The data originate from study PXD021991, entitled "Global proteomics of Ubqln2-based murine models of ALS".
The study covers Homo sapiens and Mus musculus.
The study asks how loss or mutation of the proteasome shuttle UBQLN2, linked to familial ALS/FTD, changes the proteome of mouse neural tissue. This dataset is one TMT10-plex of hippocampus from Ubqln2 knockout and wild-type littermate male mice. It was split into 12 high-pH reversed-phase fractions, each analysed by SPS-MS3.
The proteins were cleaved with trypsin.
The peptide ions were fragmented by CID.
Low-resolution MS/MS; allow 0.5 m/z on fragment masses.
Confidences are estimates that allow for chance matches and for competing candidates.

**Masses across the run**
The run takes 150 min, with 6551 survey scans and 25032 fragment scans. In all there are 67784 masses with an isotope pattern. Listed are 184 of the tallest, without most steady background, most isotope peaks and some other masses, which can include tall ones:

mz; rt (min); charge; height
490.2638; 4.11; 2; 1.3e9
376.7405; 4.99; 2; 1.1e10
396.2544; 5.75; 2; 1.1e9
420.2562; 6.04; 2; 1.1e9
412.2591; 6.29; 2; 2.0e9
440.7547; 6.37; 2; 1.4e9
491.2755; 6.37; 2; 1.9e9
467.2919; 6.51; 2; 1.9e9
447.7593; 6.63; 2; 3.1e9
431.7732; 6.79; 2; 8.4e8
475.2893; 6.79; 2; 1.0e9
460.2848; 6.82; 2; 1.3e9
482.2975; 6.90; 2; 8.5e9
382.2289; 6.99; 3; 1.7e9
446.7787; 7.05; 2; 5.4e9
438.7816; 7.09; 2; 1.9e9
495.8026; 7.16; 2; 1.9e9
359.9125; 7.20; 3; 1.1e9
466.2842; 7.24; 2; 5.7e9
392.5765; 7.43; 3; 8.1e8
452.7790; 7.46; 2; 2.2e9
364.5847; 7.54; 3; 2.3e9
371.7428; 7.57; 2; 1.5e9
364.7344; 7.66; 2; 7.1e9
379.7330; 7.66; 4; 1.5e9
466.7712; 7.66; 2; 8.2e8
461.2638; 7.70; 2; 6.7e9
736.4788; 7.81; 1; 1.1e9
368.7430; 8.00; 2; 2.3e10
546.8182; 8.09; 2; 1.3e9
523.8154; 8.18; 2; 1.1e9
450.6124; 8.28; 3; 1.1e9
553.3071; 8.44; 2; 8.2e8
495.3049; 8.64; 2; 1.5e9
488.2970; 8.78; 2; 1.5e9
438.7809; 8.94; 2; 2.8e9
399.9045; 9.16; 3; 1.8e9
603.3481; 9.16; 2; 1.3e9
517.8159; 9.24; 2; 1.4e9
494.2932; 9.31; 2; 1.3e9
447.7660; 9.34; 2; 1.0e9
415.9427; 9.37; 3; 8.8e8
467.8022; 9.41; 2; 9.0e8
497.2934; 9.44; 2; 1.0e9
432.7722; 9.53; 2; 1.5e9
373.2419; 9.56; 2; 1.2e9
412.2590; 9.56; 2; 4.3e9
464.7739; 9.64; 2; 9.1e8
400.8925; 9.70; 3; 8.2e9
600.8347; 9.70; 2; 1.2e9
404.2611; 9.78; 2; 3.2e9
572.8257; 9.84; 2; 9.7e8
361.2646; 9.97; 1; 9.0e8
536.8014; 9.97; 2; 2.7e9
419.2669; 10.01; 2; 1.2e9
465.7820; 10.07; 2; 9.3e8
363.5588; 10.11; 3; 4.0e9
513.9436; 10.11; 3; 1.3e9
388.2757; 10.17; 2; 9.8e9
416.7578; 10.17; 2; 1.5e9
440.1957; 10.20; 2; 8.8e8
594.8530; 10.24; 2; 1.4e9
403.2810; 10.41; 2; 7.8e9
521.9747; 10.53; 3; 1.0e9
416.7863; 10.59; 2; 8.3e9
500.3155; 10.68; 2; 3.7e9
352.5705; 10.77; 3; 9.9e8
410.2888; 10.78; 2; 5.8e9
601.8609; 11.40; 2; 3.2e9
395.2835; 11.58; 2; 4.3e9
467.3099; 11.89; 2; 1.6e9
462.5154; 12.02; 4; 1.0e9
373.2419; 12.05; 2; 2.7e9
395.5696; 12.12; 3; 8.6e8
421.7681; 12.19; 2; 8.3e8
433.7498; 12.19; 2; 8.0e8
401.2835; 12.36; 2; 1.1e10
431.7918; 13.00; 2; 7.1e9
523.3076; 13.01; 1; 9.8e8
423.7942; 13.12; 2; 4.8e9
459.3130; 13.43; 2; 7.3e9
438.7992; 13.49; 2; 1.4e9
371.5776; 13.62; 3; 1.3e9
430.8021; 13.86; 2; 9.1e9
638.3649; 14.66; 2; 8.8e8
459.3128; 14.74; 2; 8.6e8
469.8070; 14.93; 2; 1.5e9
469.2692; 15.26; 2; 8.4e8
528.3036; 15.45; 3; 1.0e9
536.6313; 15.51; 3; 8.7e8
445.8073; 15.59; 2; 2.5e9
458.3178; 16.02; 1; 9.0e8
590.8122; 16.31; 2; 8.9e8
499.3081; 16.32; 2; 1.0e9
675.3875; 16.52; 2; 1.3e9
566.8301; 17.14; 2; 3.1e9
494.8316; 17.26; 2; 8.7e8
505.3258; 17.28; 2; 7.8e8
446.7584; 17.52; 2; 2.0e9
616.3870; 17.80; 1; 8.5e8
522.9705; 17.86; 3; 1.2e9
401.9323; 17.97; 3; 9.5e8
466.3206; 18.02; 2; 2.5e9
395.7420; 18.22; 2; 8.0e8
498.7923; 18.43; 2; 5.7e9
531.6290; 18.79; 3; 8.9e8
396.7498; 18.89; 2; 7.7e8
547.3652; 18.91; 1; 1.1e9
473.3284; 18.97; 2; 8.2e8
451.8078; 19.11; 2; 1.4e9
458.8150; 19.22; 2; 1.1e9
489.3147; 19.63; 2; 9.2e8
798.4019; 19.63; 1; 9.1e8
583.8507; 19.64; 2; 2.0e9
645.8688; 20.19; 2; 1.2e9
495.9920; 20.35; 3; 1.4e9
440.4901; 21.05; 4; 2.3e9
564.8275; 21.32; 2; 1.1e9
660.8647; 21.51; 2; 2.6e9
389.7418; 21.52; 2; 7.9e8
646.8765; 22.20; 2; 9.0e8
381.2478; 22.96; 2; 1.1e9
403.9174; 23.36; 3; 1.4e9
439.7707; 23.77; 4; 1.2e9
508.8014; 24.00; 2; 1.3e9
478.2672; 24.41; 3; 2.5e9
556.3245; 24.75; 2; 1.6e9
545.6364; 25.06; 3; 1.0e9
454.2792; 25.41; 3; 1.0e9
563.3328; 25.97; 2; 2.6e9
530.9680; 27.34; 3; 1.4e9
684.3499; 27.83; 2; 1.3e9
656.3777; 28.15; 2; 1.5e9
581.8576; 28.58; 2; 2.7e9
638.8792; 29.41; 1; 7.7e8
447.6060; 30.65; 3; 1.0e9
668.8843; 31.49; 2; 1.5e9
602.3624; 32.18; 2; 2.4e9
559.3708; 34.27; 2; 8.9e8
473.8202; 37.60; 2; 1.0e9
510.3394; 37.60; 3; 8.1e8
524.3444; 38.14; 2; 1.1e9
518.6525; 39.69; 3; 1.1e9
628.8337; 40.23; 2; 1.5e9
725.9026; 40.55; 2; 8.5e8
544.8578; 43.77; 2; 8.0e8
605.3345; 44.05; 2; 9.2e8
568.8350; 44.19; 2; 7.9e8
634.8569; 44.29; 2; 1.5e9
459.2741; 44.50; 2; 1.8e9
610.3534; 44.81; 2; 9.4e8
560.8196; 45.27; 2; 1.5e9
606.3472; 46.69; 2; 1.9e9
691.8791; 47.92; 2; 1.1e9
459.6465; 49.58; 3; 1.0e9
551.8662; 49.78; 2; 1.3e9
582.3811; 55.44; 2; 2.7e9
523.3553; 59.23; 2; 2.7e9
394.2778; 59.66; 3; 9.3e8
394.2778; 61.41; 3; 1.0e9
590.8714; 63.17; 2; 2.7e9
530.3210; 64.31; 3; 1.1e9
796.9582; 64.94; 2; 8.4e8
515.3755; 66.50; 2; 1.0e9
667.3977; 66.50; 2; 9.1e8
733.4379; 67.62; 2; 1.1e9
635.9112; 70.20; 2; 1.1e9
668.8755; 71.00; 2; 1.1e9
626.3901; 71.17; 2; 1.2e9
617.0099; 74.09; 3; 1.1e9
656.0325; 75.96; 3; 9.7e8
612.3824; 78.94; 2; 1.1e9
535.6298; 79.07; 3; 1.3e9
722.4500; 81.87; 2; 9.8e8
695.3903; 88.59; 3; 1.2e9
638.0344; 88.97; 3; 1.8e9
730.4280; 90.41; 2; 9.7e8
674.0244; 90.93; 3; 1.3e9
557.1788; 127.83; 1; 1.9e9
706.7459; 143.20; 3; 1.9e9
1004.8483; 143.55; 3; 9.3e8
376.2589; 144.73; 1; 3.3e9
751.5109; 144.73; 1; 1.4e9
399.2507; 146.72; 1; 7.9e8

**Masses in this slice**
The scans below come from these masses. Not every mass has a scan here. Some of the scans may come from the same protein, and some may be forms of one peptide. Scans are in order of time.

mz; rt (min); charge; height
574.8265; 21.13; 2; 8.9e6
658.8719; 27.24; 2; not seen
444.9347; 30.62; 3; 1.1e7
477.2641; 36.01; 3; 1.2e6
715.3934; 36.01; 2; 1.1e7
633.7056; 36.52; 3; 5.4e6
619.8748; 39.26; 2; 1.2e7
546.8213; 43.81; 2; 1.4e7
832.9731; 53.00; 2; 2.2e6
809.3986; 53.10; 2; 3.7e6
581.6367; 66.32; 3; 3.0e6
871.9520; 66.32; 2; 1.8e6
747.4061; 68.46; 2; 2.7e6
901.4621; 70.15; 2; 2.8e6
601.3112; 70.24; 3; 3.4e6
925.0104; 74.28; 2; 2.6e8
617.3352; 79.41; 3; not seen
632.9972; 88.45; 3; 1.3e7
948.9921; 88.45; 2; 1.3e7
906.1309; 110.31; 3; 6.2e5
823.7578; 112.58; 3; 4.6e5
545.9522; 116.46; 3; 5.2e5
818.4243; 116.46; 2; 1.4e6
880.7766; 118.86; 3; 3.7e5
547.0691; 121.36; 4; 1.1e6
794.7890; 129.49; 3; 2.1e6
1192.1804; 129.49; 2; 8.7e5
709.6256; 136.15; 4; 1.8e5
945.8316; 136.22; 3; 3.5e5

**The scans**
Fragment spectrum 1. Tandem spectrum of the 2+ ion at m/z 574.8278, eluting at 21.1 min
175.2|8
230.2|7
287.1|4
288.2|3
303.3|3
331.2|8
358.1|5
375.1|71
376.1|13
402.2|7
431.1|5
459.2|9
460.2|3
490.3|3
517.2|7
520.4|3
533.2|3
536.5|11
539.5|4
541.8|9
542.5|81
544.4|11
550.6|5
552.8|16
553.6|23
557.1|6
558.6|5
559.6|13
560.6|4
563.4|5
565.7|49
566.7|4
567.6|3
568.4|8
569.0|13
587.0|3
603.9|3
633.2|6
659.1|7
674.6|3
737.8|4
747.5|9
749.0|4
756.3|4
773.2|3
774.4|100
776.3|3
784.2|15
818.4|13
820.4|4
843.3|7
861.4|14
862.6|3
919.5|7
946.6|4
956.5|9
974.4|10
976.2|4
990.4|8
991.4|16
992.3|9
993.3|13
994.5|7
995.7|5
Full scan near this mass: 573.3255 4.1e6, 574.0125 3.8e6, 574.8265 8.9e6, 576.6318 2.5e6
Explained peaks: 175.2: y1 +R | 375.1: y3 +SI | 490.3: y4 +D | 747.5: y7 +GLS | 818.4: y8 +A | 331.2: b1 +(+229.16)-T | 402.2: b2 +A | 459.2: b3 +G | 774.4: b6 +LSD | 861.4: b7 +S | 974.4: b8 +I | 756.3: b6-H2O | 956.5: b8-H2O | 303.3: a1 | 544.4: a4 | 946.6: a8 | 565.7: precursor-H2O 2+ | 376.1: y3 isotope | 460.2: b3 isotope
Sequence: (+229.16)-TAGLSDSIR
Confidence in the match: 0.99
From: Dendrin (Ddn, Q80TS7)

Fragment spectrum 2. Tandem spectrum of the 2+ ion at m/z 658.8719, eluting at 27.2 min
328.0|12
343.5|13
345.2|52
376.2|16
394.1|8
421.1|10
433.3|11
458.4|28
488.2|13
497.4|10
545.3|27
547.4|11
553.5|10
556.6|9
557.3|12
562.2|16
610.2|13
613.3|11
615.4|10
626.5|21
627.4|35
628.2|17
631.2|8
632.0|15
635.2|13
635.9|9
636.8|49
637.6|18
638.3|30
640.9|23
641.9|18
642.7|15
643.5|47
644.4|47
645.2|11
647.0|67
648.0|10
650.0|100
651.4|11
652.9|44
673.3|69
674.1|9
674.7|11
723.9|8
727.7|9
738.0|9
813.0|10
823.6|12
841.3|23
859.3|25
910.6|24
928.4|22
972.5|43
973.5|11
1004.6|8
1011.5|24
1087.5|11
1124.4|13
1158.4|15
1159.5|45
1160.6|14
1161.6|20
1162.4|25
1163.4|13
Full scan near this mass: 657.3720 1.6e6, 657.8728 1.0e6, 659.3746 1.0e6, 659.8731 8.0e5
Explained peaks: 547.4: y5 | 644.4: y6 +P | 859.3: y8 +SQ | 972.5: y9 +I | 345.2: b1 +(+229.16)-D | 458.4: b2 +I | 545.3: b3 +S | 673.3: b4 +Q | 841.3: b6 +PA | 928.4: b7 +S | 1011.5: b8-H2O | 650.0: precursor-H2O 2+ | 674.1: b4 isotope | 973.5: y9 isotope
Sequence: (+229.16)-DISQPASTLR
Confidence in the match: 0.99
From: Dynamin-binding protein (Dnmbp, Q6TXD4)

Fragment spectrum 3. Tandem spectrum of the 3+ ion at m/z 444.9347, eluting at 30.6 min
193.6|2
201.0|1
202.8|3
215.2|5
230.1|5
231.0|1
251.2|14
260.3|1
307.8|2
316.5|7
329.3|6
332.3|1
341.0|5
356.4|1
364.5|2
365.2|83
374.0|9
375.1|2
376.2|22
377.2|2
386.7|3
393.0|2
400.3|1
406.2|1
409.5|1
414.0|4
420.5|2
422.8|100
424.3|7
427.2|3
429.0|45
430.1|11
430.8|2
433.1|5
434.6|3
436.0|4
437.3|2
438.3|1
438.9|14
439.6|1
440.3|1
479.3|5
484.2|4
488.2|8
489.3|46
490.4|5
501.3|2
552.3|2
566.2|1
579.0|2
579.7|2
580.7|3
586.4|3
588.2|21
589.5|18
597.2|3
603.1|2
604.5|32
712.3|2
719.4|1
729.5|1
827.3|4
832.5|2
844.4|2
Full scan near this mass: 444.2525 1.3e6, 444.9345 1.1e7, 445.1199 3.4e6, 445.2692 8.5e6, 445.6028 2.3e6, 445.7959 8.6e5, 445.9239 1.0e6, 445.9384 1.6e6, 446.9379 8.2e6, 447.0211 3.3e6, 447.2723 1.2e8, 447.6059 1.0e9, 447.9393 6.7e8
Explained peaks: 376.2: y1 +K(+229.16) | 489.3: y2 +L | 604.5: y3 +D | 832.5: y5 +LD | 251.2: b2 2+ +(+229.16)-RD | 365.2: b4 2+ +LD | 422.8: b5 2+ +D | 479.3: b6 2+ +L | 484.2: b2-NH3 | 438.9: precursor-H2O 3+ | 377.2: y1 isotope | 490.4: y2 isotope
Sequence: (+229.16)-RDLDDLK(+229.16)
Confidence in the match: 0.99
From: Sodium/potassium-transporting ATPase subunit alpha-3 (Atp1a3, Q6PIC6)

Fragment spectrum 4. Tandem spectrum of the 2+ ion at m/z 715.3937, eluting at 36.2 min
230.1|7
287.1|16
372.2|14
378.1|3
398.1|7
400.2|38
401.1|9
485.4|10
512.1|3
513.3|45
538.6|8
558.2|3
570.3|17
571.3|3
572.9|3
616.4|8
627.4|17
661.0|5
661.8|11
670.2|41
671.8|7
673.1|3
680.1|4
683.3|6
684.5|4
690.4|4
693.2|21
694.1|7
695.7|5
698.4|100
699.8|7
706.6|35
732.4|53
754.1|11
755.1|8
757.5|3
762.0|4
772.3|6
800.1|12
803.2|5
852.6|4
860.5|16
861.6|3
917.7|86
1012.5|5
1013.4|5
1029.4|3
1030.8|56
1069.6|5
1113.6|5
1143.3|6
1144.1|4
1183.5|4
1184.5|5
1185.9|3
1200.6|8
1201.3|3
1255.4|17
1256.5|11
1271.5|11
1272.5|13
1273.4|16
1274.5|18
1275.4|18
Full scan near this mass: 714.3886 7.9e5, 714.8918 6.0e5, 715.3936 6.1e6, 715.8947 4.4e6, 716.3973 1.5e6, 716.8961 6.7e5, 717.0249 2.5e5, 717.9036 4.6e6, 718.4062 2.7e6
Explained peaks: 732.4: y7 | 803.2: y8 +A | 860.5: y9 +G | 917.7: y10 +G | 1030.8: y11 +L | 287.1: b1 +(+229.16)-G | 400.2: b2 +L | 513.3: b3 +L | 570.3: b4 +G | 627.4: b5 +G | 698.4: b6 +A | 852.6: b8 +PG | 1113.6: b10 +C(+57.02)T | 1184.5: b11 +A | 1255.4: b12 +A | 1013.4: y11-NH3 | 372.2: a2 | 485.4: a3 | 706.6: precursor-H2O 2+ | 401.1: b2 isotope | 571.3: b4 isotope | 861.6: y9 isotope | 1256.5: b12 isotope
Sequence: (+229.16)-GLLGGAPGC(+57.02)TAAR
Confidence in the match: 0.99
From: Dendrin (Ddn, Q80TS7)

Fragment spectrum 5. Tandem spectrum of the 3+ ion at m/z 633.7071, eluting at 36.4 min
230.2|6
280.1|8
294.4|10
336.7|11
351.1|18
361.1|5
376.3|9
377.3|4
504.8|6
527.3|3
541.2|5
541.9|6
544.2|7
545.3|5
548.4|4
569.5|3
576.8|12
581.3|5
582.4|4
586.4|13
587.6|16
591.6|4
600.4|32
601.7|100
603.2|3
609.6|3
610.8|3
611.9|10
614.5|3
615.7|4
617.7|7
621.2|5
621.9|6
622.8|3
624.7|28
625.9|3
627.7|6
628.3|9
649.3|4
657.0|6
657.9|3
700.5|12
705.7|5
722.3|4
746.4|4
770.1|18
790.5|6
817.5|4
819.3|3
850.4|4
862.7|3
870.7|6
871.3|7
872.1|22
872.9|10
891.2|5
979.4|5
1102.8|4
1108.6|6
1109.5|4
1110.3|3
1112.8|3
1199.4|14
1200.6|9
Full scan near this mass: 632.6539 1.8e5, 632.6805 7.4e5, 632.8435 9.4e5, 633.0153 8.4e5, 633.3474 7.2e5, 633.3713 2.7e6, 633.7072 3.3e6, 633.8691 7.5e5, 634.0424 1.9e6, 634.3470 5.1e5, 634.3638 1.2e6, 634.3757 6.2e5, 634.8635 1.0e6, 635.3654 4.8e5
Explained peaks: 361.1: y3 +VSR | 1199.4: y11 | 600.4: y11 2+ | 657.0: y12 2+ +I | 587.6: b1 +(+229.16)-K(+229.16) | 294.4: b1 2+ | 700.5: b2 +I | 351.1: b2 2+ | 548.4: b6 2+ | 705.7: b9 2+ +SNL | 770.1: b10 2+ +E | 586.4: y5-NH3 | 1200.6: y11 isotope
Sequence: (+229.16)-K(+229.16)IPPNSSNLEVSR
Confidence in the match: 0.99
From: Ermin (Ermn, Q5EBJ4)

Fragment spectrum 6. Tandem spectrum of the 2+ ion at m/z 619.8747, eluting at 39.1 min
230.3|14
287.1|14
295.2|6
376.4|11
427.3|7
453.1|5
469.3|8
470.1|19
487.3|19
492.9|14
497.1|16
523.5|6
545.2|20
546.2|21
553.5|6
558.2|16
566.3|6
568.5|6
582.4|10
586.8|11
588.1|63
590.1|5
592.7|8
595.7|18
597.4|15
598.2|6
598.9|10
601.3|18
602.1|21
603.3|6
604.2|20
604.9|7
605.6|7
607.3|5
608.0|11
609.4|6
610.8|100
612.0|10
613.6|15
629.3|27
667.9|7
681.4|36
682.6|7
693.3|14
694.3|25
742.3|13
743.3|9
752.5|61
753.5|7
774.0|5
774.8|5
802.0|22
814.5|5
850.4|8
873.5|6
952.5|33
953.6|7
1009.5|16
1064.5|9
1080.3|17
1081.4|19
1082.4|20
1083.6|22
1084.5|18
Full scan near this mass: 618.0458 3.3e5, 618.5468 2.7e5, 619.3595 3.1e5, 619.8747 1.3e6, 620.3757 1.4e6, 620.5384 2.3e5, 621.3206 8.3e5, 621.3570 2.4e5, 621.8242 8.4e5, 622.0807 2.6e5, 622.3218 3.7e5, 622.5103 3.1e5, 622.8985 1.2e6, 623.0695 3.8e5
Explained peaks: 487.3: y5 | 558.2: y6 +A | 629.3: y7 +A | 742.3: y8 +L | 952.5: y10 +PL | 287.1: b1 +(+229.16)-G | 681.4: b5 | 752.5: b6 +A | 1064.5: b10 | 469.3: a3 | 582.4: a4 | 610.8: precursor-H2O 2+ | 682.6: b5 isotope | 753.5: b6 isotope | 953.6: y10 isotope
Sequence: (+229.16)-GPLLAAPGSAR
Confidence in the match: 0.99
From: General receptor for phosphoinositides 1-associated scaffold protein (Tamalin, Q9JJA9)

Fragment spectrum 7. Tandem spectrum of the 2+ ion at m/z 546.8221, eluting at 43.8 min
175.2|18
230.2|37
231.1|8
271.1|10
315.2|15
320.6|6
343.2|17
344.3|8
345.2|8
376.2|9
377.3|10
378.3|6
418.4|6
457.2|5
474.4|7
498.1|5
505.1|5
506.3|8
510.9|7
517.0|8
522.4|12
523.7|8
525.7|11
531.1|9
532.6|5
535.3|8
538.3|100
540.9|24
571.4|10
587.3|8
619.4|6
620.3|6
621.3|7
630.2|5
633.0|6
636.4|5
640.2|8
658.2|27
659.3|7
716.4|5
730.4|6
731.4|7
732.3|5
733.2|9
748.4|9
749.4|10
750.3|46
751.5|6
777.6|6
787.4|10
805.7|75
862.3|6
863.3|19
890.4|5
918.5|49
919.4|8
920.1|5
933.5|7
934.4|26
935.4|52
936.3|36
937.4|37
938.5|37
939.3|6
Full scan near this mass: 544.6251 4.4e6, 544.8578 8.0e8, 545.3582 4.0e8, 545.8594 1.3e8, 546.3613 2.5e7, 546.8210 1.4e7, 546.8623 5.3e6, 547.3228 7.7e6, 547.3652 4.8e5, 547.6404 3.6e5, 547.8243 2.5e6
Explained peaks: 175.2: y1 +R | 522.4: y4 +SFL | 636.4: y5 +N | 750.3: y6 +N | 343.2: b1 +(+229.16)-I | 457.2: b2 +N | 571.4: b3 +N | 658.2: b4 +S | 918.5: b6 +FL | 271.1: y2-NH3 | 418.4: y3-NH3 | 619.4: y5-NH3 | 640.2: b4-H2O | 787.4: b5-H2O | 315.2: a1 | 538.3: precursor-H2O 2+ | 659.3: b4 isotope | 751.5: y6 isotope | 919.4: b6 isotope
Sequence: (+229.16)-INNSFLR
Confidence in the match: 0.99
From: Serine/threonine-protein phosphatase 2A 55 kDa regulatory subunit B beta isoform (Ppp2r2b, Q6ZWR4)

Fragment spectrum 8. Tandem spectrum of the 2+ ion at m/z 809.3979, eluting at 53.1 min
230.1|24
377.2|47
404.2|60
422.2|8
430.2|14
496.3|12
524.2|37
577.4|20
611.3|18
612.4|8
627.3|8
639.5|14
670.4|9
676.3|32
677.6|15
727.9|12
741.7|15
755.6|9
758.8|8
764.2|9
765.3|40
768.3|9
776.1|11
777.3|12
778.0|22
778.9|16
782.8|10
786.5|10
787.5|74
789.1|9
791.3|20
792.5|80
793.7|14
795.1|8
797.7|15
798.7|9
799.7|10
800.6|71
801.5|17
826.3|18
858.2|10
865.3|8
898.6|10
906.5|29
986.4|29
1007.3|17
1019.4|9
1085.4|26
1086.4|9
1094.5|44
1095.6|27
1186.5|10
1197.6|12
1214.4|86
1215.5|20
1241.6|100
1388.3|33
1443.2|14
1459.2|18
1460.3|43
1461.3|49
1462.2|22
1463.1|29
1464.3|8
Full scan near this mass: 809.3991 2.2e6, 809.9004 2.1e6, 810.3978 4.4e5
Explained peaks: 404.2: y4 | 792.5: y7 +C(+57.02)VE | 906.5: y8 +N | 1007.3: y9 +T | 1094.5: y10 +S | 1241.6: y11 +F | 377.2: b1 +(+229.16)-F | 524.2: b2 +F | 611.3: b3 +S | 826.3: b5 +TN | 986.4: b6 +C(+57.02) | 1085.4: b7 +V | 1214.4: b8 +E | 1197.6: b8-NH3 | 496.3: a2 | 800.6: precursor-H2O 2+ | 612.4: b3 isotope | 793.7: y7 isotope | 1086.4: b7 isotope | 1095.6: y10 isotope | 1215.5: b8 isotope
Sequence: (+229.16)-FFSTNC(+57.02)VEGTAR
Confidence in the match: 0.99
From: Sodium/potassium-transporting ATPase subunit alpha-3 (Atp1a3, Q6PIC6) (or a close relative)

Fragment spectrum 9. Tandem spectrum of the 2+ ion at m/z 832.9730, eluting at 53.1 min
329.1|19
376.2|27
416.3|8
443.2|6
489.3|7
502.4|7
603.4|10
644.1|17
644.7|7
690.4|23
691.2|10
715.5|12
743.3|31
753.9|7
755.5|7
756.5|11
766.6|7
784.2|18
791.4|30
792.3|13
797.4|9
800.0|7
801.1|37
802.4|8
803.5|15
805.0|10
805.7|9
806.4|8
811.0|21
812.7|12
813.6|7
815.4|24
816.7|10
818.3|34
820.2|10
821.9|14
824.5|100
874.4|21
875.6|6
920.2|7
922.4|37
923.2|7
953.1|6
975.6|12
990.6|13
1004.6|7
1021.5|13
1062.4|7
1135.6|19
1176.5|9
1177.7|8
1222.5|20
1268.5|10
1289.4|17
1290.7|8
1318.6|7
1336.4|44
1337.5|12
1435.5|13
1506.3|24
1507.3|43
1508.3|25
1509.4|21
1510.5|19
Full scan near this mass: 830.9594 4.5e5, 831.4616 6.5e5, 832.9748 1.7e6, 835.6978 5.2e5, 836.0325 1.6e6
Explained peaks: 376.2: y1 +K(+229.16) | 489.3: y2 +L | 603.4: y3 +N | 690.4: y4 +S | 791.4: y5 +T | 922.4: y6 +M | 1021.5: y7 +V | 1135.6: y8 +N | 1222.5: y9 +S | 1336.4: y10 +N | 329.1: b1 +(+229.16)-V | 443.2: b2 +N | 644.1: b4 +SN | 743.3: b5 +V | 874.4: b6 +M | 975.6: b7 +T | 1062.4: b8 +S | 1176.5: b9 +N | 1289.4: b10 +L | 1004.6: y7-NH3 | 1318.6: y10-H2O | 691.2: y4 isotope | 792.3: y5 isotope | 923.2: y6 isotope | 1337.5: y10 isotope
Sequence: (+229.16)-VNSNVMTSNLK(+229.16)
Confidence in the match: 0.99
From: Leucine-rich repeat neuronal protein 1 (Lrrn1, Q61809)

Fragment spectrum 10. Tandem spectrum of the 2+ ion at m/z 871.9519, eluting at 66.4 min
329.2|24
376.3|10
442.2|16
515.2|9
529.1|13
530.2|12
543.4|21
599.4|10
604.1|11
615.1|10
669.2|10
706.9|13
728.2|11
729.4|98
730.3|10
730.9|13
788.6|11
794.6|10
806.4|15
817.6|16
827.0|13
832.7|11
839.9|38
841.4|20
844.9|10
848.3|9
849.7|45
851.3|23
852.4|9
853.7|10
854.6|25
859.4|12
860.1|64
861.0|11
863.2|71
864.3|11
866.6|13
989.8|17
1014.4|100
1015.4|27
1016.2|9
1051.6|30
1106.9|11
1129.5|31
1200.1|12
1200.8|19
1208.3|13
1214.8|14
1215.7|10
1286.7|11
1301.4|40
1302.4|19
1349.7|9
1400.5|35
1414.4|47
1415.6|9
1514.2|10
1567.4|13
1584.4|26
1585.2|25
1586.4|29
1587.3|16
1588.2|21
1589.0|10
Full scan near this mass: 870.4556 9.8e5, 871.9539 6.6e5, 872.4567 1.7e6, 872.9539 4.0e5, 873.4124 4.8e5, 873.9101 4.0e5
Explained peaks: 376.3: y1 +K(+229.16) | 1014.4: y6 | 1129.5: y7 +D | 1301.4: y9 +TA | 1414.4: y10 +L | 329.2: b1 +(+229.16)-V | 442.2: b2 +L | 543.4: b3 +T | 729.4: b5 +AD | 1349.7: b10-H2O | 515.2: a3 | 863.2: precursor-H2O 2+ | 730.3: b5 isotope | 1015.4: y6 isotope | 1302.4: y9 isotope | 1415.6: y10 isotope
Sequence: (+229.16)-VLTADFC(+57.02)NGC(+57.02)K(+229.16)
Confidence in the match: 0.99
From: Uncharacterized aarF domain-containing protein kinase 5 (Adck5, Q80V03)

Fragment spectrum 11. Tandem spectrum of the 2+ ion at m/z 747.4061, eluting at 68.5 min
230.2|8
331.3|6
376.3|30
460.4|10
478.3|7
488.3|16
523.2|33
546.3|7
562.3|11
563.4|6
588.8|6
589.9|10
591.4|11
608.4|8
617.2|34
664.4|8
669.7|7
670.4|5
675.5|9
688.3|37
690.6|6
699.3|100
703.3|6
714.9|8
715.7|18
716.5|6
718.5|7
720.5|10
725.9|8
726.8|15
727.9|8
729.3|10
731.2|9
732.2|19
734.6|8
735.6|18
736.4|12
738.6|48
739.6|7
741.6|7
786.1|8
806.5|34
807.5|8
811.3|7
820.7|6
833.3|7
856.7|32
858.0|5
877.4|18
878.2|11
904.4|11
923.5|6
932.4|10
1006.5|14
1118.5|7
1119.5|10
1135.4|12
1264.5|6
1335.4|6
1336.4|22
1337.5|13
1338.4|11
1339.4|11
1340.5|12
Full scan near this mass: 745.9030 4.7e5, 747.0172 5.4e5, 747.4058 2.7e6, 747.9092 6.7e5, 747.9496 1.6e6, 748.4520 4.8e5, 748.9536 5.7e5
Explained peaks: 376.3: y1 +K(+229.16) | 562.3: y2 +W | 806.5: y4 +PF | 877.4: y5 +A | 1006.5: y6 +E | 488.3: b2 +(+229.16)-EE | 617.2: b3 +E | 688.3: b4 +A | 932.4: b6 +PF | 670.4: b4-H2O | 331.3: a1 | 460.4: a2 | 738.6: precursor-H2O 2+ | 807.5: y4 isotope
Sequence: (+229.16)-EEEAPFWK(+229.16)
Confidence in the match: 0.85
From: Uncharacterized protein C1orf198 homolog (Q8C3W1)

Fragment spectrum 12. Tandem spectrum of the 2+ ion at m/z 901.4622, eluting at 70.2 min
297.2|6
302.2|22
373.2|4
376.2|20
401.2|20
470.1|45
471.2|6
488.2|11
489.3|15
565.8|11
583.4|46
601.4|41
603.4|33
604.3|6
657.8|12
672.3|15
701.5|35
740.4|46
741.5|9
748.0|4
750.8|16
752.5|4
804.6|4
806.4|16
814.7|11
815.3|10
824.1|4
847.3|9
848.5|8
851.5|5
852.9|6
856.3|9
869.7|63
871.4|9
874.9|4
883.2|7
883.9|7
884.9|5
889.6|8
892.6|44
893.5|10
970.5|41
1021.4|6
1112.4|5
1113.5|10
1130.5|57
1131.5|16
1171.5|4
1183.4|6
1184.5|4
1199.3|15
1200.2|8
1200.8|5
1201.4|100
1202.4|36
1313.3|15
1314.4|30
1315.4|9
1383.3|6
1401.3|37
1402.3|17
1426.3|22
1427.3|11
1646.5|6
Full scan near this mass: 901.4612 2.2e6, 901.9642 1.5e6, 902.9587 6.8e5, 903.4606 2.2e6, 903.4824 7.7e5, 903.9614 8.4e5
Explained peaks: 376.2: y1 +K(+229.16) | 489.3: y2 +L | 603.4: y3 +N | 740.4: y4 +H | 869.7: y5 +E | 970.5: y6 +T | 1130.5: y7 +C(+57.02) | 565.8: y7 2+ | 1201.4: y8 +A | 1314.4: y9 +I | 657.8: y9 2+ | 701.5: y10 2+ +S | 750.8: y11 2+ +V | 302.2: b2 +(+42.01)-MQ | 401.2: b3 +V | 488.2: b4 +S | 672.3: b6 +IA | 1199.3: b10 | 1313.3: b11 +N | 851.5: y5-H2O | 1112.4: y7-H2O | 1113.5: y7-NH3 | 1183.4: y8-H2O | 470.1: b4-H2O | 583.4: b5-H2O | 373.2: a3 | 1171.5: a10 | 601.4: y8 2+ or b5 | 815.3: b7-NH3 or y12 2+ | 892.6: precursor-H2O 2+ | 604.3: y3 isotope | 741.5: y4 isotope | 1131.5: y7 isotope | 1200.2: b10 isotope | 1202.4: y8 isotope | 1315.4: y9 isotope
Sequence: (+42.01)-MQVSIAC(+57.02)TEHNLK(+229.16)
Confidence in the match: 0.99
From: Voltage-gated potassium channel subunit beta-1 (Kcnab1, P63143)

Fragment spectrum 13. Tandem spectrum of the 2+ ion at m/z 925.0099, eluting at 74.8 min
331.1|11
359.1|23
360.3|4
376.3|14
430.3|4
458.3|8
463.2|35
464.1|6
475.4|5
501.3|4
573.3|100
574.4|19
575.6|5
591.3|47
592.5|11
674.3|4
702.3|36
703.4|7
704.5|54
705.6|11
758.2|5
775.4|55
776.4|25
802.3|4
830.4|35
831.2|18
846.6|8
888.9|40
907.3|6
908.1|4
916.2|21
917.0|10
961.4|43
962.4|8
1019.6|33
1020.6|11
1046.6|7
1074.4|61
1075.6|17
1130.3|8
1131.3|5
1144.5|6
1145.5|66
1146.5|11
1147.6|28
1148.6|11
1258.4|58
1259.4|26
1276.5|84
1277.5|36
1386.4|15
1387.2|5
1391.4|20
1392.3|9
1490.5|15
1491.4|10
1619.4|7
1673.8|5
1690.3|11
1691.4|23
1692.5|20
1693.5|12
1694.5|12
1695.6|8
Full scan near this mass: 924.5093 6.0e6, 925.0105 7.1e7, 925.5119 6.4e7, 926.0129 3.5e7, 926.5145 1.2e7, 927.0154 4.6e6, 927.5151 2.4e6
Explained peaks: 376.3: y1 +K(+229.16) | 463.2: y2 +S | 591.3: y3 +Q | 704.5: y4 +I | 775.4: y5 +A | 1019.6: y7 +ML | 1147.6: y8 +Q | 1276.5: y9 +E | 359.1: b1 +(+229.16)-E | 458.3: b2 +V | 573.3: b3 +D | 702.3: b4 +E | 830.4: b5 +Q | 961.4: b6 +M | 1074.4: b7 +L | 1145.5: b8 +A | 501.3: y7-H2O 2+ | 331.1: a1 | 430.3: a2 | 674.3: a4 | 802.3: a5 | 1046.6: a7 | 916.2: precursor-H2O 2+ | 360.3: b1 isotope | 464.1: y2 isotope | 703.4: b4 isotope | 705.6: y4 isotope | 776.4: y5 isotope | 962.4: b6 isotope | 1020.6: y7 isotope | 1075.6: b7 isotope | 1146.5: b8 isotope | 1148.6: y8 isotope | 1277.5: y9 isotope
Sequence: (+229.16)-EVDEQMLAIQSK(+229.16)
Confidence in the match: 0.99
From: Tubulin beta-3 chain (Tubb3, Q9ERD7) (or a close relative)

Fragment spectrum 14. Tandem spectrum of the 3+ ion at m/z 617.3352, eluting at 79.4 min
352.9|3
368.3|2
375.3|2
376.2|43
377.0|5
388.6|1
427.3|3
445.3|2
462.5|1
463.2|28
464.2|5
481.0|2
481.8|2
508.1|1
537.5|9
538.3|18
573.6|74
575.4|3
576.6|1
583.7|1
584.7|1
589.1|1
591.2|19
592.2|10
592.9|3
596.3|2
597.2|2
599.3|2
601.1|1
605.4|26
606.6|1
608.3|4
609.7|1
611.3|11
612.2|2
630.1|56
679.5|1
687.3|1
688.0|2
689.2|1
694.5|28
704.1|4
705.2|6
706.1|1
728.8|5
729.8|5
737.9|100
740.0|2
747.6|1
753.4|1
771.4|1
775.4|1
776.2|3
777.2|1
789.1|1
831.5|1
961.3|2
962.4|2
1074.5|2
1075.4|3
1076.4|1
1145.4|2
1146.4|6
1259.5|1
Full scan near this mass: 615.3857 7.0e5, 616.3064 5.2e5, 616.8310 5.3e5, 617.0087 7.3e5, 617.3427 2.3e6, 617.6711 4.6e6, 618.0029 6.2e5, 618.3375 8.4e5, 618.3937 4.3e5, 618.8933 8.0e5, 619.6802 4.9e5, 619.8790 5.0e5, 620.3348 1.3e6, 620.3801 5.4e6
Compared with scan 13, this peptide measures about 0.98 Da heavier. The peaks in common include scan 13's y1, y2 and y3.
Explained peaks: 376.2: y1 +K(+229.16) | 463.2: y2 +S | 591.2: y3 +Q | 962.4: b6 | 1075.4: b7 +L | 538.3: b7 2+ | 1146.4: b8 +A | 573.6: b8 2+ | 630.1: b9 2+ +I | 694.5: b10 2+ +Q | 737.9: b11 2+ +S | 728.8: b11-H2O 2+ | 611.3: precursor-H2O 3+ | 377.0: y1 isotope | 464.2: y2 isotope | 1076.4: b7 isotope
Sequence: (+229.16)-EVDEQ(+0.98)MLAIQSK(+229.16)
Confidence in the match: 0.70
From: Tubulin beta-3 chain (Tubb3, Q9ERD7) (or a close relative), if the peptide is right

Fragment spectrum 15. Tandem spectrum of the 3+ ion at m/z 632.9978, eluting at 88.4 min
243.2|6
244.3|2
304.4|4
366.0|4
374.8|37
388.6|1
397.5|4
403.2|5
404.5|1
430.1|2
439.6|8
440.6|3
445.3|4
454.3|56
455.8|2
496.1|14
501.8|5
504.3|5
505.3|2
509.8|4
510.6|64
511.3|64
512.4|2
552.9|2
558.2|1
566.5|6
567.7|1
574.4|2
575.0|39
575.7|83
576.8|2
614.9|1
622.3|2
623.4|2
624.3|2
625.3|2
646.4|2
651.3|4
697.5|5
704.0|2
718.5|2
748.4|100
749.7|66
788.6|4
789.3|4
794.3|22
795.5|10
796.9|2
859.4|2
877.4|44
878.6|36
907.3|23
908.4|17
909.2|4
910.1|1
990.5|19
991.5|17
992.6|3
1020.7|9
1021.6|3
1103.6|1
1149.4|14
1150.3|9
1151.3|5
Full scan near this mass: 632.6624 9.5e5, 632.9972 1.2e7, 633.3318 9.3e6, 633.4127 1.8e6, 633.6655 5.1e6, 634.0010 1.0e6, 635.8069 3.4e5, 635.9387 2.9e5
Explained peaks: 403.2: y3 +VER | 504.3: y4 +T | 651.3: y5 +F | 748.4: y6 +P | 374.8: y6 2+ | 877.4: y7 +E | 439.6: y7 2+ | 990.5: y8 +L | 496.1: y8 2+ | 1103.6: y9 +I | 794.3: b6 | 907.3: b7 +I | 454.3: b7 2+ | 1020.7: b8 +L | 511.3: b8 2+ | 1149.4: b9 +E | 575.7: b9 2+ | 697.5: b11 2+ +PF | 859.4: y7-H2O | 445.3: b7-H2O 2+ | 501.8: b8-H2O 2+ | 566.5: b9-H2O 2+ | 788.6: b13-H2O 2+ | 505.3: y4 isotope | 1021.6: b8 isotope | 1150.3: b9 isotope
Sequence: (+229.16)-SSSTSDILEPFTVER
Confidence in the match: 0.99
From: Ral GTPase-activating protein subunit alpha-1 (Ralgapa1, Q6GYP7)

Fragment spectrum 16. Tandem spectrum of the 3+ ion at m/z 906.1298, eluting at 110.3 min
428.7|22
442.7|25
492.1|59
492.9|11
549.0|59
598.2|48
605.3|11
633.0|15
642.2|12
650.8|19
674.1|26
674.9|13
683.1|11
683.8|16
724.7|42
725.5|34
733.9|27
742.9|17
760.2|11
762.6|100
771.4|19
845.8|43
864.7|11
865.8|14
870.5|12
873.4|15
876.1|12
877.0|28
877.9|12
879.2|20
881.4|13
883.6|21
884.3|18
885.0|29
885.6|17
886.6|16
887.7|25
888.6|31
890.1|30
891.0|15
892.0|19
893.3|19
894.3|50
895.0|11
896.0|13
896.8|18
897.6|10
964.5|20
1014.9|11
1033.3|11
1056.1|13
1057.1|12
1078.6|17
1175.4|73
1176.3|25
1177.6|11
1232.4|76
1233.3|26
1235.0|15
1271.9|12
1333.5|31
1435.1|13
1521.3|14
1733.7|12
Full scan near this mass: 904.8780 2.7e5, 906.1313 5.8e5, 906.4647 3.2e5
Explained peaks: 605.3: y5 | 964.5: y8 +PFN(+0.98) | 1175.4: y10 +PN | 1232.4: y11 +G | 1333.5: y12 +T | 1733.7: y16 | 884.3: b5 | 442.7: b5 2+ | 492.1: b6 2+ +V | 549.0: b7 2+ +I | 598.2: b8 2+ +V | 742.9: b11 2+ +STT | 771.4: b12 2+ +G | 877.0: b14 2+ +PN | 1271.9: b21 2+ | 1177.6: b8-H2O | 733.9: b11-H2O 2+ | 1078.6: y9 or b7-H2O | 1176.3: y10 isotope | 1233.3: y11 isotope
Sequence: (+229.16)-EYQPHVIVSTTGPNPFN(+0.98)TLTDR
Confidence in the match: 0.95
From: Alpha-adducin (Add1, Q9QYC0)

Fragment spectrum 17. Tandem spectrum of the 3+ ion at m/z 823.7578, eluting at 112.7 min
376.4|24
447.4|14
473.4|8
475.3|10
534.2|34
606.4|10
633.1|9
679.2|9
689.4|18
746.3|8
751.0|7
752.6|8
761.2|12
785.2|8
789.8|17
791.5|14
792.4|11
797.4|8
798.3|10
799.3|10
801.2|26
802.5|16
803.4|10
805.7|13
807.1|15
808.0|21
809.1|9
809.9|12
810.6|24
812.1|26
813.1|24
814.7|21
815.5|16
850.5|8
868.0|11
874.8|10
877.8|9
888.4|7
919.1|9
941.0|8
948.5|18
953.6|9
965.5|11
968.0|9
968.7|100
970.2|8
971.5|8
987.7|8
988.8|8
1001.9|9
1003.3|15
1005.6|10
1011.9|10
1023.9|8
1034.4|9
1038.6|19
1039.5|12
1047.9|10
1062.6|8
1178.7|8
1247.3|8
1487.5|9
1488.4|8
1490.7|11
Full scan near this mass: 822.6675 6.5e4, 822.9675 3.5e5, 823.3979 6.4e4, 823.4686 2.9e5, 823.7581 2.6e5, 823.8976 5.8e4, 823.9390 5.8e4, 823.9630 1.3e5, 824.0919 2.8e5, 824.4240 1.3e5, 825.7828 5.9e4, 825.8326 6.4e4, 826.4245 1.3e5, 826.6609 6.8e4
Explained peaks: 376.4: y1 +K(+229.16) | 447.4: y2 +A | 534.2: y3 +S | 633.1: y4 +V | 761.2: y5 +Q | 798.3: y12 2+ | 1490.7: b11 | 746.3: b11 2+ | 919.1: b14 2+ +SMQ | 968.7: b15 2+ +V | 1047.9: b17 2+ +SA | 971.5: b7-NH3 | 1038.6: b17-H2O 2+
Sequence: (+229.16)-ISEAIMNMQENSMQVSAK(+229.16)
Confidence in the match: 0.99
From: Glypican-6 (Gpc6, Q9R087)

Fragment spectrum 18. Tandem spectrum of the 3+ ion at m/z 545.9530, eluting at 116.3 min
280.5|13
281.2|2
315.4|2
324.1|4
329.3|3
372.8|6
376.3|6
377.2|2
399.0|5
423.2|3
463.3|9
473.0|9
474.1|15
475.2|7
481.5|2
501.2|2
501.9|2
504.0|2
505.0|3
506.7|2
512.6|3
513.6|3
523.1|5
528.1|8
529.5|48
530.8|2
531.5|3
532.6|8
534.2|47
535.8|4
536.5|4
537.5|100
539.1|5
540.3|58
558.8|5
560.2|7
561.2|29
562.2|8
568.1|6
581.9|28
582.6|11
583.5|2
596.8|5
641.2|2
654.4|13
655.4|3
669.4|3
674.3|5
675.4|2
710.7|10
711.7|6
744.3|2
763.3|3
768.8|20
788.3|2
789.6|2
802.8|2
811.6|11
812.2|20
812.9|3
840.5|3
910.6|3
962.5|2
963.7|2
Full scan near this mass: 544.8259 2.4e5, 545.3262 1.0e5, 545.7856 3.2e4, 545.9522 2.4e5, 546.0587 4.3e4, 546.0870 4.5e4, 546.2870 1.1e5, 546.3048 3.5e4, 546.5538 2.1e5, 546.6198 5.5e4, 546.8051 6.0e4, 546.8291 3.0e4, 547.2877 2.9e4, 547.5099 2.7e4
Explained peaks: 474.1: y4 | 561.2: y5 +S | 674.3: y6 +L | 641.2: b3 +(+229.16)-FTY | 788.3: b4 +F | 962.5: b6 +SS | 581.9: b8 2+ +LS | 473.0: b6-H2O 2+ | 529.5: b7-H2O 2+ | 540.3: precursor-H2O 3+ | 475.2: y4 isotope | 562.2: y5 isotope | 675.4: y6 isotope
Sequence: (+229.16)-FTYFSSLSPMAR
Confidence in the match: 0.95
From: Uncharacterized protein C1orf198 homolog (Q8C3W1) (or a close relative)

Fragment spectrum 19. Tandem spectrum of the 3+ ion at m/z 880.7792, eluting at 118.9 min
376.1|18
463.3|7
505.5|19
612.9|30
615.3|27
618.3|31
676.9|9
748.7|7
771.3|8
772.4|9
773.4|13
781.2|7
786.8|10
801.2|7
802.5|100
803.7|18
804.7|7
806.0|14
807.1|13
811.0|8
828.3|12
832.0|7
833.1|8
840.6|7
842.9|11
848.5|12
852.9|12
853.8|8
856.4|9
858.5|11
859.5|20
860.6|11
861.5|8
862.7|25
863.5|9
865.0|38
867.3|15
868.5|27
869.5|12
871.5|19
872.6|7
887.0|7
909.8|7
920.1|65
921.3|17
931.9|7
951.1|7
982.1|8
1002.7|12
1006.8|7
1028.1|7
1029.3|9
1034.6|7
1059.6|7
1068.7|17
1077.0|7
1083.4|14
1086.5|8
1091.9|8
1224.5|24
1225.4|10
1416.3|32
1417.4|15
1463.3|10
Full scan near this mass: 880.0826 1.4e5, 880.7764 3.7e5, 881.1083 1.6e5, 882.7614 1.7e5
Explained peaks: 376.1: y1 +K(+229.16) | 618.3: y3 +LE | 781.2: y4 +Y | 868.5: y5 +S | 1224.5: y8 +PVC(+57.02) | 612.9: y8 2+ | 676.9: y9 2+ +Q | 806.0: y11 2+ +EE | 871.5: y12 2+ +M | 920.1: y13 2+ +P | 802.5: b6 | 887.0: b14 2+ | 1068.7: b17 2+ +SYL | 1059.6: b17-H2O 2+ | 869.5: y5 isotope | 1225.4: y8 isotope
Sequence: (+229.16)-EGMVGVPMEEQPVC(+57.02)SYLEK(+229.16)
Confidence in the match: 0.99
From: ATPase PAAT (Paat, Q9D2Q3)

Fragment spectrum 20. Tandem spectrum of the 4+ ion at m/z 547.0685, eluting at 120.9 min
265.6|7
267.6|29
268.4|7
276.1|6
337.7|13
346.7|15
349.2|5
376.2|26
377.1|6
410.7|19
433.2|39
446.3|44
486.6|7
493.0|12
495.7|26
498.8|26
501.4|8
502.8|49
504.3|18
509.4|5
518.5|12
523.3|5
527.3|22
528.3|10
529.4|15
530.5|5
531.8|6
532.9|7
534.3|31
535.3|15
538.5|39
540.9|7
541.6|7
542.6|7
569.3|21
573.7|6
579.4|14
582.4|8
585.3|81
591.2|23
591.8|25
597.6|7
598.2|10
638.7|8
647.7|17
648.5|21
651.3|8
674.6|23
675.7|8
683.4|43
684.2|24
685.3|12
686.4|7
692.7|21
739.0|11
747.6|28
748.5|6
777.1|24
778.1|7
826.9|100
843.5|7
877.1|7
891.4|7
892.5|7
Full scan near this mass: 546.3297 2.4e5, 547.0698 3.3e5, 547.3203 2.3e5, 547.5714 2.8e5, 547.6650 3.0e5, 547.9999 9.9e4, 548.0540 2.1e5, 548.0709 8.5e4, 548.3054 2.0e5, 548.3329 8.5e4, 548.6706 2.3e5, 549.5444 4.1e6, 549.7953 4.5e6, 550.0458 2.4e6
Explained peaks: 376.2: y1 +K(+229.16) | 433.2: y2 +G | 534.3: y3 +T | 267.6: y3 2+ | 591.2: y8 2+ | 647.7: y9 2+ +L | 683.4: y10 2+ +A | 747.6: y11 2+ +Q | 498.8: y11 3+ | 891.4: b6 | 446.3: b6 2+ | 502.8: b7 2+ +L | 777.1: b11 2+ | 826.9: b12 2+ +V | 877.1: b13 2+ +T | 527.3: y7 2+ or b3-H2O | 377.1: y1 isotope | 535.3: y3 isotope
Sequence: (+229.16)-LTTFQALQHPWVTGK(+229.16)
Confidence in the match: 0.99
From: Calcium/calmodulin-dependent protein kinase type IV (Camk4, P08414)

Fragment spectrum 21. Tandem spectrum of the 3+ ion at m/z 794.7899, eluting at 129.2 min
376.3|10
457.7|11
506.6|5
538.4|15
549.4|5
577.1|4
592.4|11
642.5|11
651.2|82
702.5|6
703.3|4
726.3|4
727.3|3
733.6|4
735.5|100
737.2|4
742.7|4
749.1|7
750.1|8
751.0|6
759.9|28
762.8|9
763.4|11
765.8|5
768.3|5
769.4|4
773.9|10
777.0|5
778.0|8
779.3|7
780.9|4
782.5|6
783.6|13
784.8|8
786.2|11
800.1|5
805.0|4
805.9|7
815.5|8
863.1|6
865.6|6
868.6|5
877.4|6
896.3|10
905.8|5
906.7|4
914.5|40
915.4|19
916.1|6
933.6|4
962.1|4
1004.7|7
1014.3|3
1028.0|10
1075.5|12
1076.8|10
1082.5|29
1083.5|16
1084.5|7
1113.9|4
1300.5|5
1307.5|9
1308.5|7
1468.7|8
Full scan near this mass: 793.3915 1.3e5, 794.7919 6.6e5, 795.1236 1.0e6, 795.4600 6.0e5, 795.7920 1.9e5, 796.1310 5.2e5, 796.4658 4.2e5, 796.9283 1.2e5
Explained peaks: 376.3: y1 +K(+229.16) | 592.4: y3 +SE | 865.6: y5 +C(+57.02)I | 1075.5: y7 +PL | 538.4: y7 2+ | 1300.5: y9 +PQ | 651.2: y9 2+ | 1468.7: y11 +PA | 815.5: b6 | 914.5: b7 +V | 457.7: b7 2+ | 1082.5: b9 +PA | 1307.5: b11 +PQ | 759.9: b13 2+ +PL | 896.3: b15 2+ or b7-H2O | 915.4: b7 isotope | 1083.5: b9 isotope | 1308.5: b11 isotope
Sequence: (+229.16)-TGISLNVPAPQPLC(+57.02)ISEK(+229.16)
Confidence in the match: 0.90
From: Ral GTPase-activating protein subunit alpha-1 (Ralgapa1, Q6GYP7)

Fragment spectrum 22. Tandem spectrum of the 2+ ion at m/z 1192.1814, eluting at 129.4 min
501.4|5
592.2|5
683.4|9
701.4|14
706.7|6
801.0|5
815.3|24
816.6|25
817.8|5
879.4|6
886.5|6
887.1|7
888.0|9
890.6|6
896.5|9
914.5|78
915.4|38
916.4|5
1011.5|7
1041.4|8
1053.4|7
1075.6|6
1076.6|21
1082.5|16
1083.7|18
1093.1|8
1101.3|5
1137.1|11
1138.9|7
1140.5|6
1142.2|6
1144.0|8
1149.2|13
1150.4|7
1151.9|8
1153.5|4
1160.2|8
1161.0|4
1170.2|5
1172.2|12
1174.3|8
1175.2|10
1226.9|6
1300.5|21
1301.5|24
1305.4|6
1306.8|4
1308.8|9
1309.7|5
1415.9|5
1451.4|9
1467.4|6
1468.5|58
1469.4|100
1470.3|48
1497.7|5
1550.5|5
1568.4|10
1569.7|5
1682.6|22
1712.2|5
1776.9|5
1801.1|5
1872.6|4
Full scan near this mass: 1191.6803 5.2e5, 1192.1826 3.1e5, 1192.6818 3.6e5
Explained peaks: 592.2: y3 +SEK(+229.16) | 1075.6: y7 | 1300.5: y9 +PQ | 1468.5: y11 +PA | 501.4: b3 +(+229.16)-TGI | 701.4: b5 +SL | 815.3: b6 +N | 914.5: b7 +V | 1011.5: b8 +P | 1082.5: b9 +A | 1776.9: y14-H2O | 683.4: b5-H2O | 896.5: b7-H2O | 886.5: a7 | 915.4: b7 isotope
Sequence: (+229.16)-TGISLNVPAPQPLC(+57.02)ISEK(+229.16) isolated at M+1
Confidence in the match: 0.85
From: Ral GTPase-activating protein subunit alpha-1 (Ralgapa1, Q6GYP7)

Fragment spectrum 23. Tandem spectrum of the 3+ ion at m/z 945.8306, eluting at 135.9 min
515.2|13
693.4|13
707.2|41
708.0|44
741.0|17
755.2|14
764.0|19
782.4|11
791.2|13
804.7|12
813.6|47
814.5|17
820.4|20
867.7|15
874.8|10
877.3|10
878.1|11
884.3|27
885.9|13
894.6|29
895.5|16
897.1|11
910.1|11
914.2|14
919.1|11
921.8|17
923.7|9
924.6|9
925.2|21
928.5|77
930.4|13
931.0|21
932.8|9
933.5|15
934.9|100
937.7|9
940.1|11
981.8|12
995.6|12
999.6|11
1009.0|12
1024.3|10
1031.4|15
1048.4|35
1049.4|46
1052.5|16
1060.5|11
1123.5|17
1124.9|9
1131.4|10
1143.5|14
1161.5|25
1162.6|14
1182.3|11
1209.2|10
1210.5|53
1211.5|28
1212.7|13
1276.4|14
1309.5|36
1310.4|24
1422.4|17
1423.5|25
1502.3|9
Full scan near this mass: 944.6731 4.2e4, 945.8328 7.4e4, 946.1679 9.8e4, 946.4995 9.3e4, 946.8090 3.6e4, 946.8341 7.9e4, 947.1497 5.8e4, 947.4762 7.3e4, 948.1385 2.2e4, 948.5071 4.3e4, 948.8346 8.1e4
Explained peaks: 820.4: y8 | 1052.5: y10 +TM | 1123.5: y11 +A | 1210.5: y12 +S | 1309.5: y13 +V | 894.6: y17 2+ | 515.2: b3 +(+229.16)-LAT | 933.5: b7 | 1048.4: b8 +D | 1161.5: b9 +L | 707.2: b11 2+ +N(+0.98)H | 764.0: b12 2+ +L | 813.6: b13 2+ +V | 1143.5: b9-H2O | 999.6: b17-H2O 2+ | 940.1: precursor-H2O 3+ | 1162.6: b9 isotope | 1310.4: y13 isotope
Sequence: (+229.16)-LATPTYGDLN(+0.98)HLVSATMSGVTTSLR
Confidence in the match: 0.85
From: Tubulin beta-3 chain (Tubb3, Q9ERD7)

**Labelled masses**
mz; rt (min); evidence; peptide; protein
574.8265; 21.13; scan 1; (+229.16)-TAGLSDSIR; Ddn
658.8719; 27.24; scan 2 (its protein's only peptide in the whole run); (+229.16)-DISQPASTLR; Dnmbp (rests on one peptide)
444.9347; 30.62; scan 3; (+229.16)-RDLDDLK(+229.16); Atp1a3
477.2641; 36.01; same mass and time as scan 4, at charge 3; (+229.16)-GLLGGAPGC(+57.02)TAAR; Ddn
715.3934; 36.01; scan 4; (+229.16)-GLLGGAPGC(+57.02)TAAR; Ddn
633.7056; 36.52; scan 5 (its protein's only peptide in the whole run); (+229.16)-K(+229.16)IPPNSSNLEVSR; Ermn (rests on one peptide)
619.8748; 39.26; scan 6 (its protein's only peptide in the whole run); (+229.16)-GPLLAAPGSAR; Tamalin (rests on one peptide)
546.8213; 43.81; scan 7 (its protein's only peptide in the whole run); (+229.16)-INNSFLR; Ppp2r2b (rests on one peptide)
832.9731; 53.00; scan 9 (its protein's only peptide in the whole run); (+229.16)-VNSNVMTSNLK(+229.16); Lrrn1 (rests on one peptide)
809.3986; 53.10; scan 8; (+229.16)-FFSTNC(+57.02)VEGTAR; Atp1a3 (or a close relative)
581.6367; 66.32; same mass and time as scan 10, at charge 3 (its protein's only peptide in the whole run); (+229.16)-VLTADFC(+57.02)NGC(+57.02)K(+229.16); Adck5 (rests on one peptide)
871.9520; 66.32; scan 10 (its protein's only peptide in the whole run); (+229.16)-VLTADFC(+57.02)NGC(+57.02)K(+229.16); Adck5 (rests on one peptide)
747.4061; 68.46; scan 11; (+229.16)-EEEAPFWK(+229.16); Uncharacterized protein C1orf198 homolog (Q8C3W1)
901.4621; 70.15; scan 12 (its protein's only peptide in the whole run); (+42.01)-MQVSIAC(+57.02)TEHNLK(+229.16); Kcnab1 (rests on one peptide)
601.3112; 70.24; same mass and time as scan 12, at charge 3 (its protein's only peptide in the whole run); (+42.01)-MQVSIAC(+57.02)TEHNLK(+229.16); Kcnab1 (rests on one peptide)
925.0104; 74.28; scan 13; (+229.16)-EVDEQMLAIQSK(+229.16); Tubb3 (or a close relative)
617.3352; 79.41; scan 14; (+229.16)-EVDEQ(+0.98)MLAIQSK(+229.16) (uncertain); Tubb3 (or a close relative), if the peptide is right
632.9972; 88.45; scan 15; (+229.16)-SSSTSDILEPFTVER; Ralgapa1
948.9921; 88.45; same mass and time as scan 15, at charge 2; (+229.16)-SSSTSDILEPFTVER; Ralgapa1
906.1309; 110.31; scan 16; (+229.16)-EYQPHVIVSTTGPNPFN(+0.98)TLTDR; Add1
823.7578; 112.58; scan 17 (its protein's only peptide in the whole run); (+229.16)-ISEAIMNMQENSMQVSAK(+229.16); Gpc6 (rests on one peptide)
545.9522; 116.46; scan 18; (+229.16)-FTYFSSLSPMAR; Uncharacterized protein C1orf198 homolog (Q8C3W1) (or a close relative)
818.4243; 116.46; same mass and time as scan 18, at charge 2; (+229.16)-FTYFSSLSPMAR; Uncharacterized protein C1orf198 homolog (Q8C3W1) (or a close relative)
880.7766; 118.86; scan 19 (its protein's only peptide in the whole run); (+229.16)-EGMVGVPMEEQPVC(+57.02)SYLEK(+229.16); Paat (rests on one peptide)
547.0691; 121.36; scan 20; (+229.16)-LTTFQALQHPWVTGK(+229.16); Camk4
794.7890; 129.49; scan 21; (+229.16)-TGISLNVPAPQPLC(+57.02)ISEK(+229.16); Ralgapa1
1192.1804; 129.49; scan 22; (+229.16)-TGISLNVPAPQPLC(+57.02)ISEK(+229.16) isolated at M+1; Ralgapa1
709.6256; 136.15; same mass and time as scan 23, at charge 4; (+229.16)-LATPTYGDLN(+0.98)HLVSATMSGVTTSLR; Tubb3
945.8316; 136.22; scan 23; (+229.16)-LATPTYGDLN(+0.98)HLVSATMSGVTTSLR; Tubb3

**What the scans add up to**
- Scans 1 and 4: 2 peptides of Dendrin (Ddn, Q80TS7). These scans cover residues 292-304 and 673-681 of its 710 residues.
- Scans 3 and 8: 2 peptides of Sodium/potassium-transporting ATPase subunit alpha-3 (Atp1a3, Q6PIC6). These scans cover residues 20-26 and 234-245 of its 1013 residues. 1 of the peptides could also come from a close relative.
- Scans 11 and 18: 2 peptides of Uncharacterized protein C1orf198 homolog (Q8C3W1). These scans cover residues 30-41 and 186-193 of its 322 residues. 1 of the peptides could also come from a close relative.
- Scans 13 and 23: 2 peptides of Tubulin beta-3 chain (Tubb3, Q9ERD7). These scans cover residues 217-241 and 325-336 of its 450 residues. 1 of the peptides could also come from a close relative. Scan 14 may belong here too.
- Scans 15, 21 and 22: 2 peptides of Ral GTPase-activating protein subunit alpha-1 (Ralgapa1, Q6GYP7). These scans cover residues 794-808 and 1698-1715 of its 2035 residues.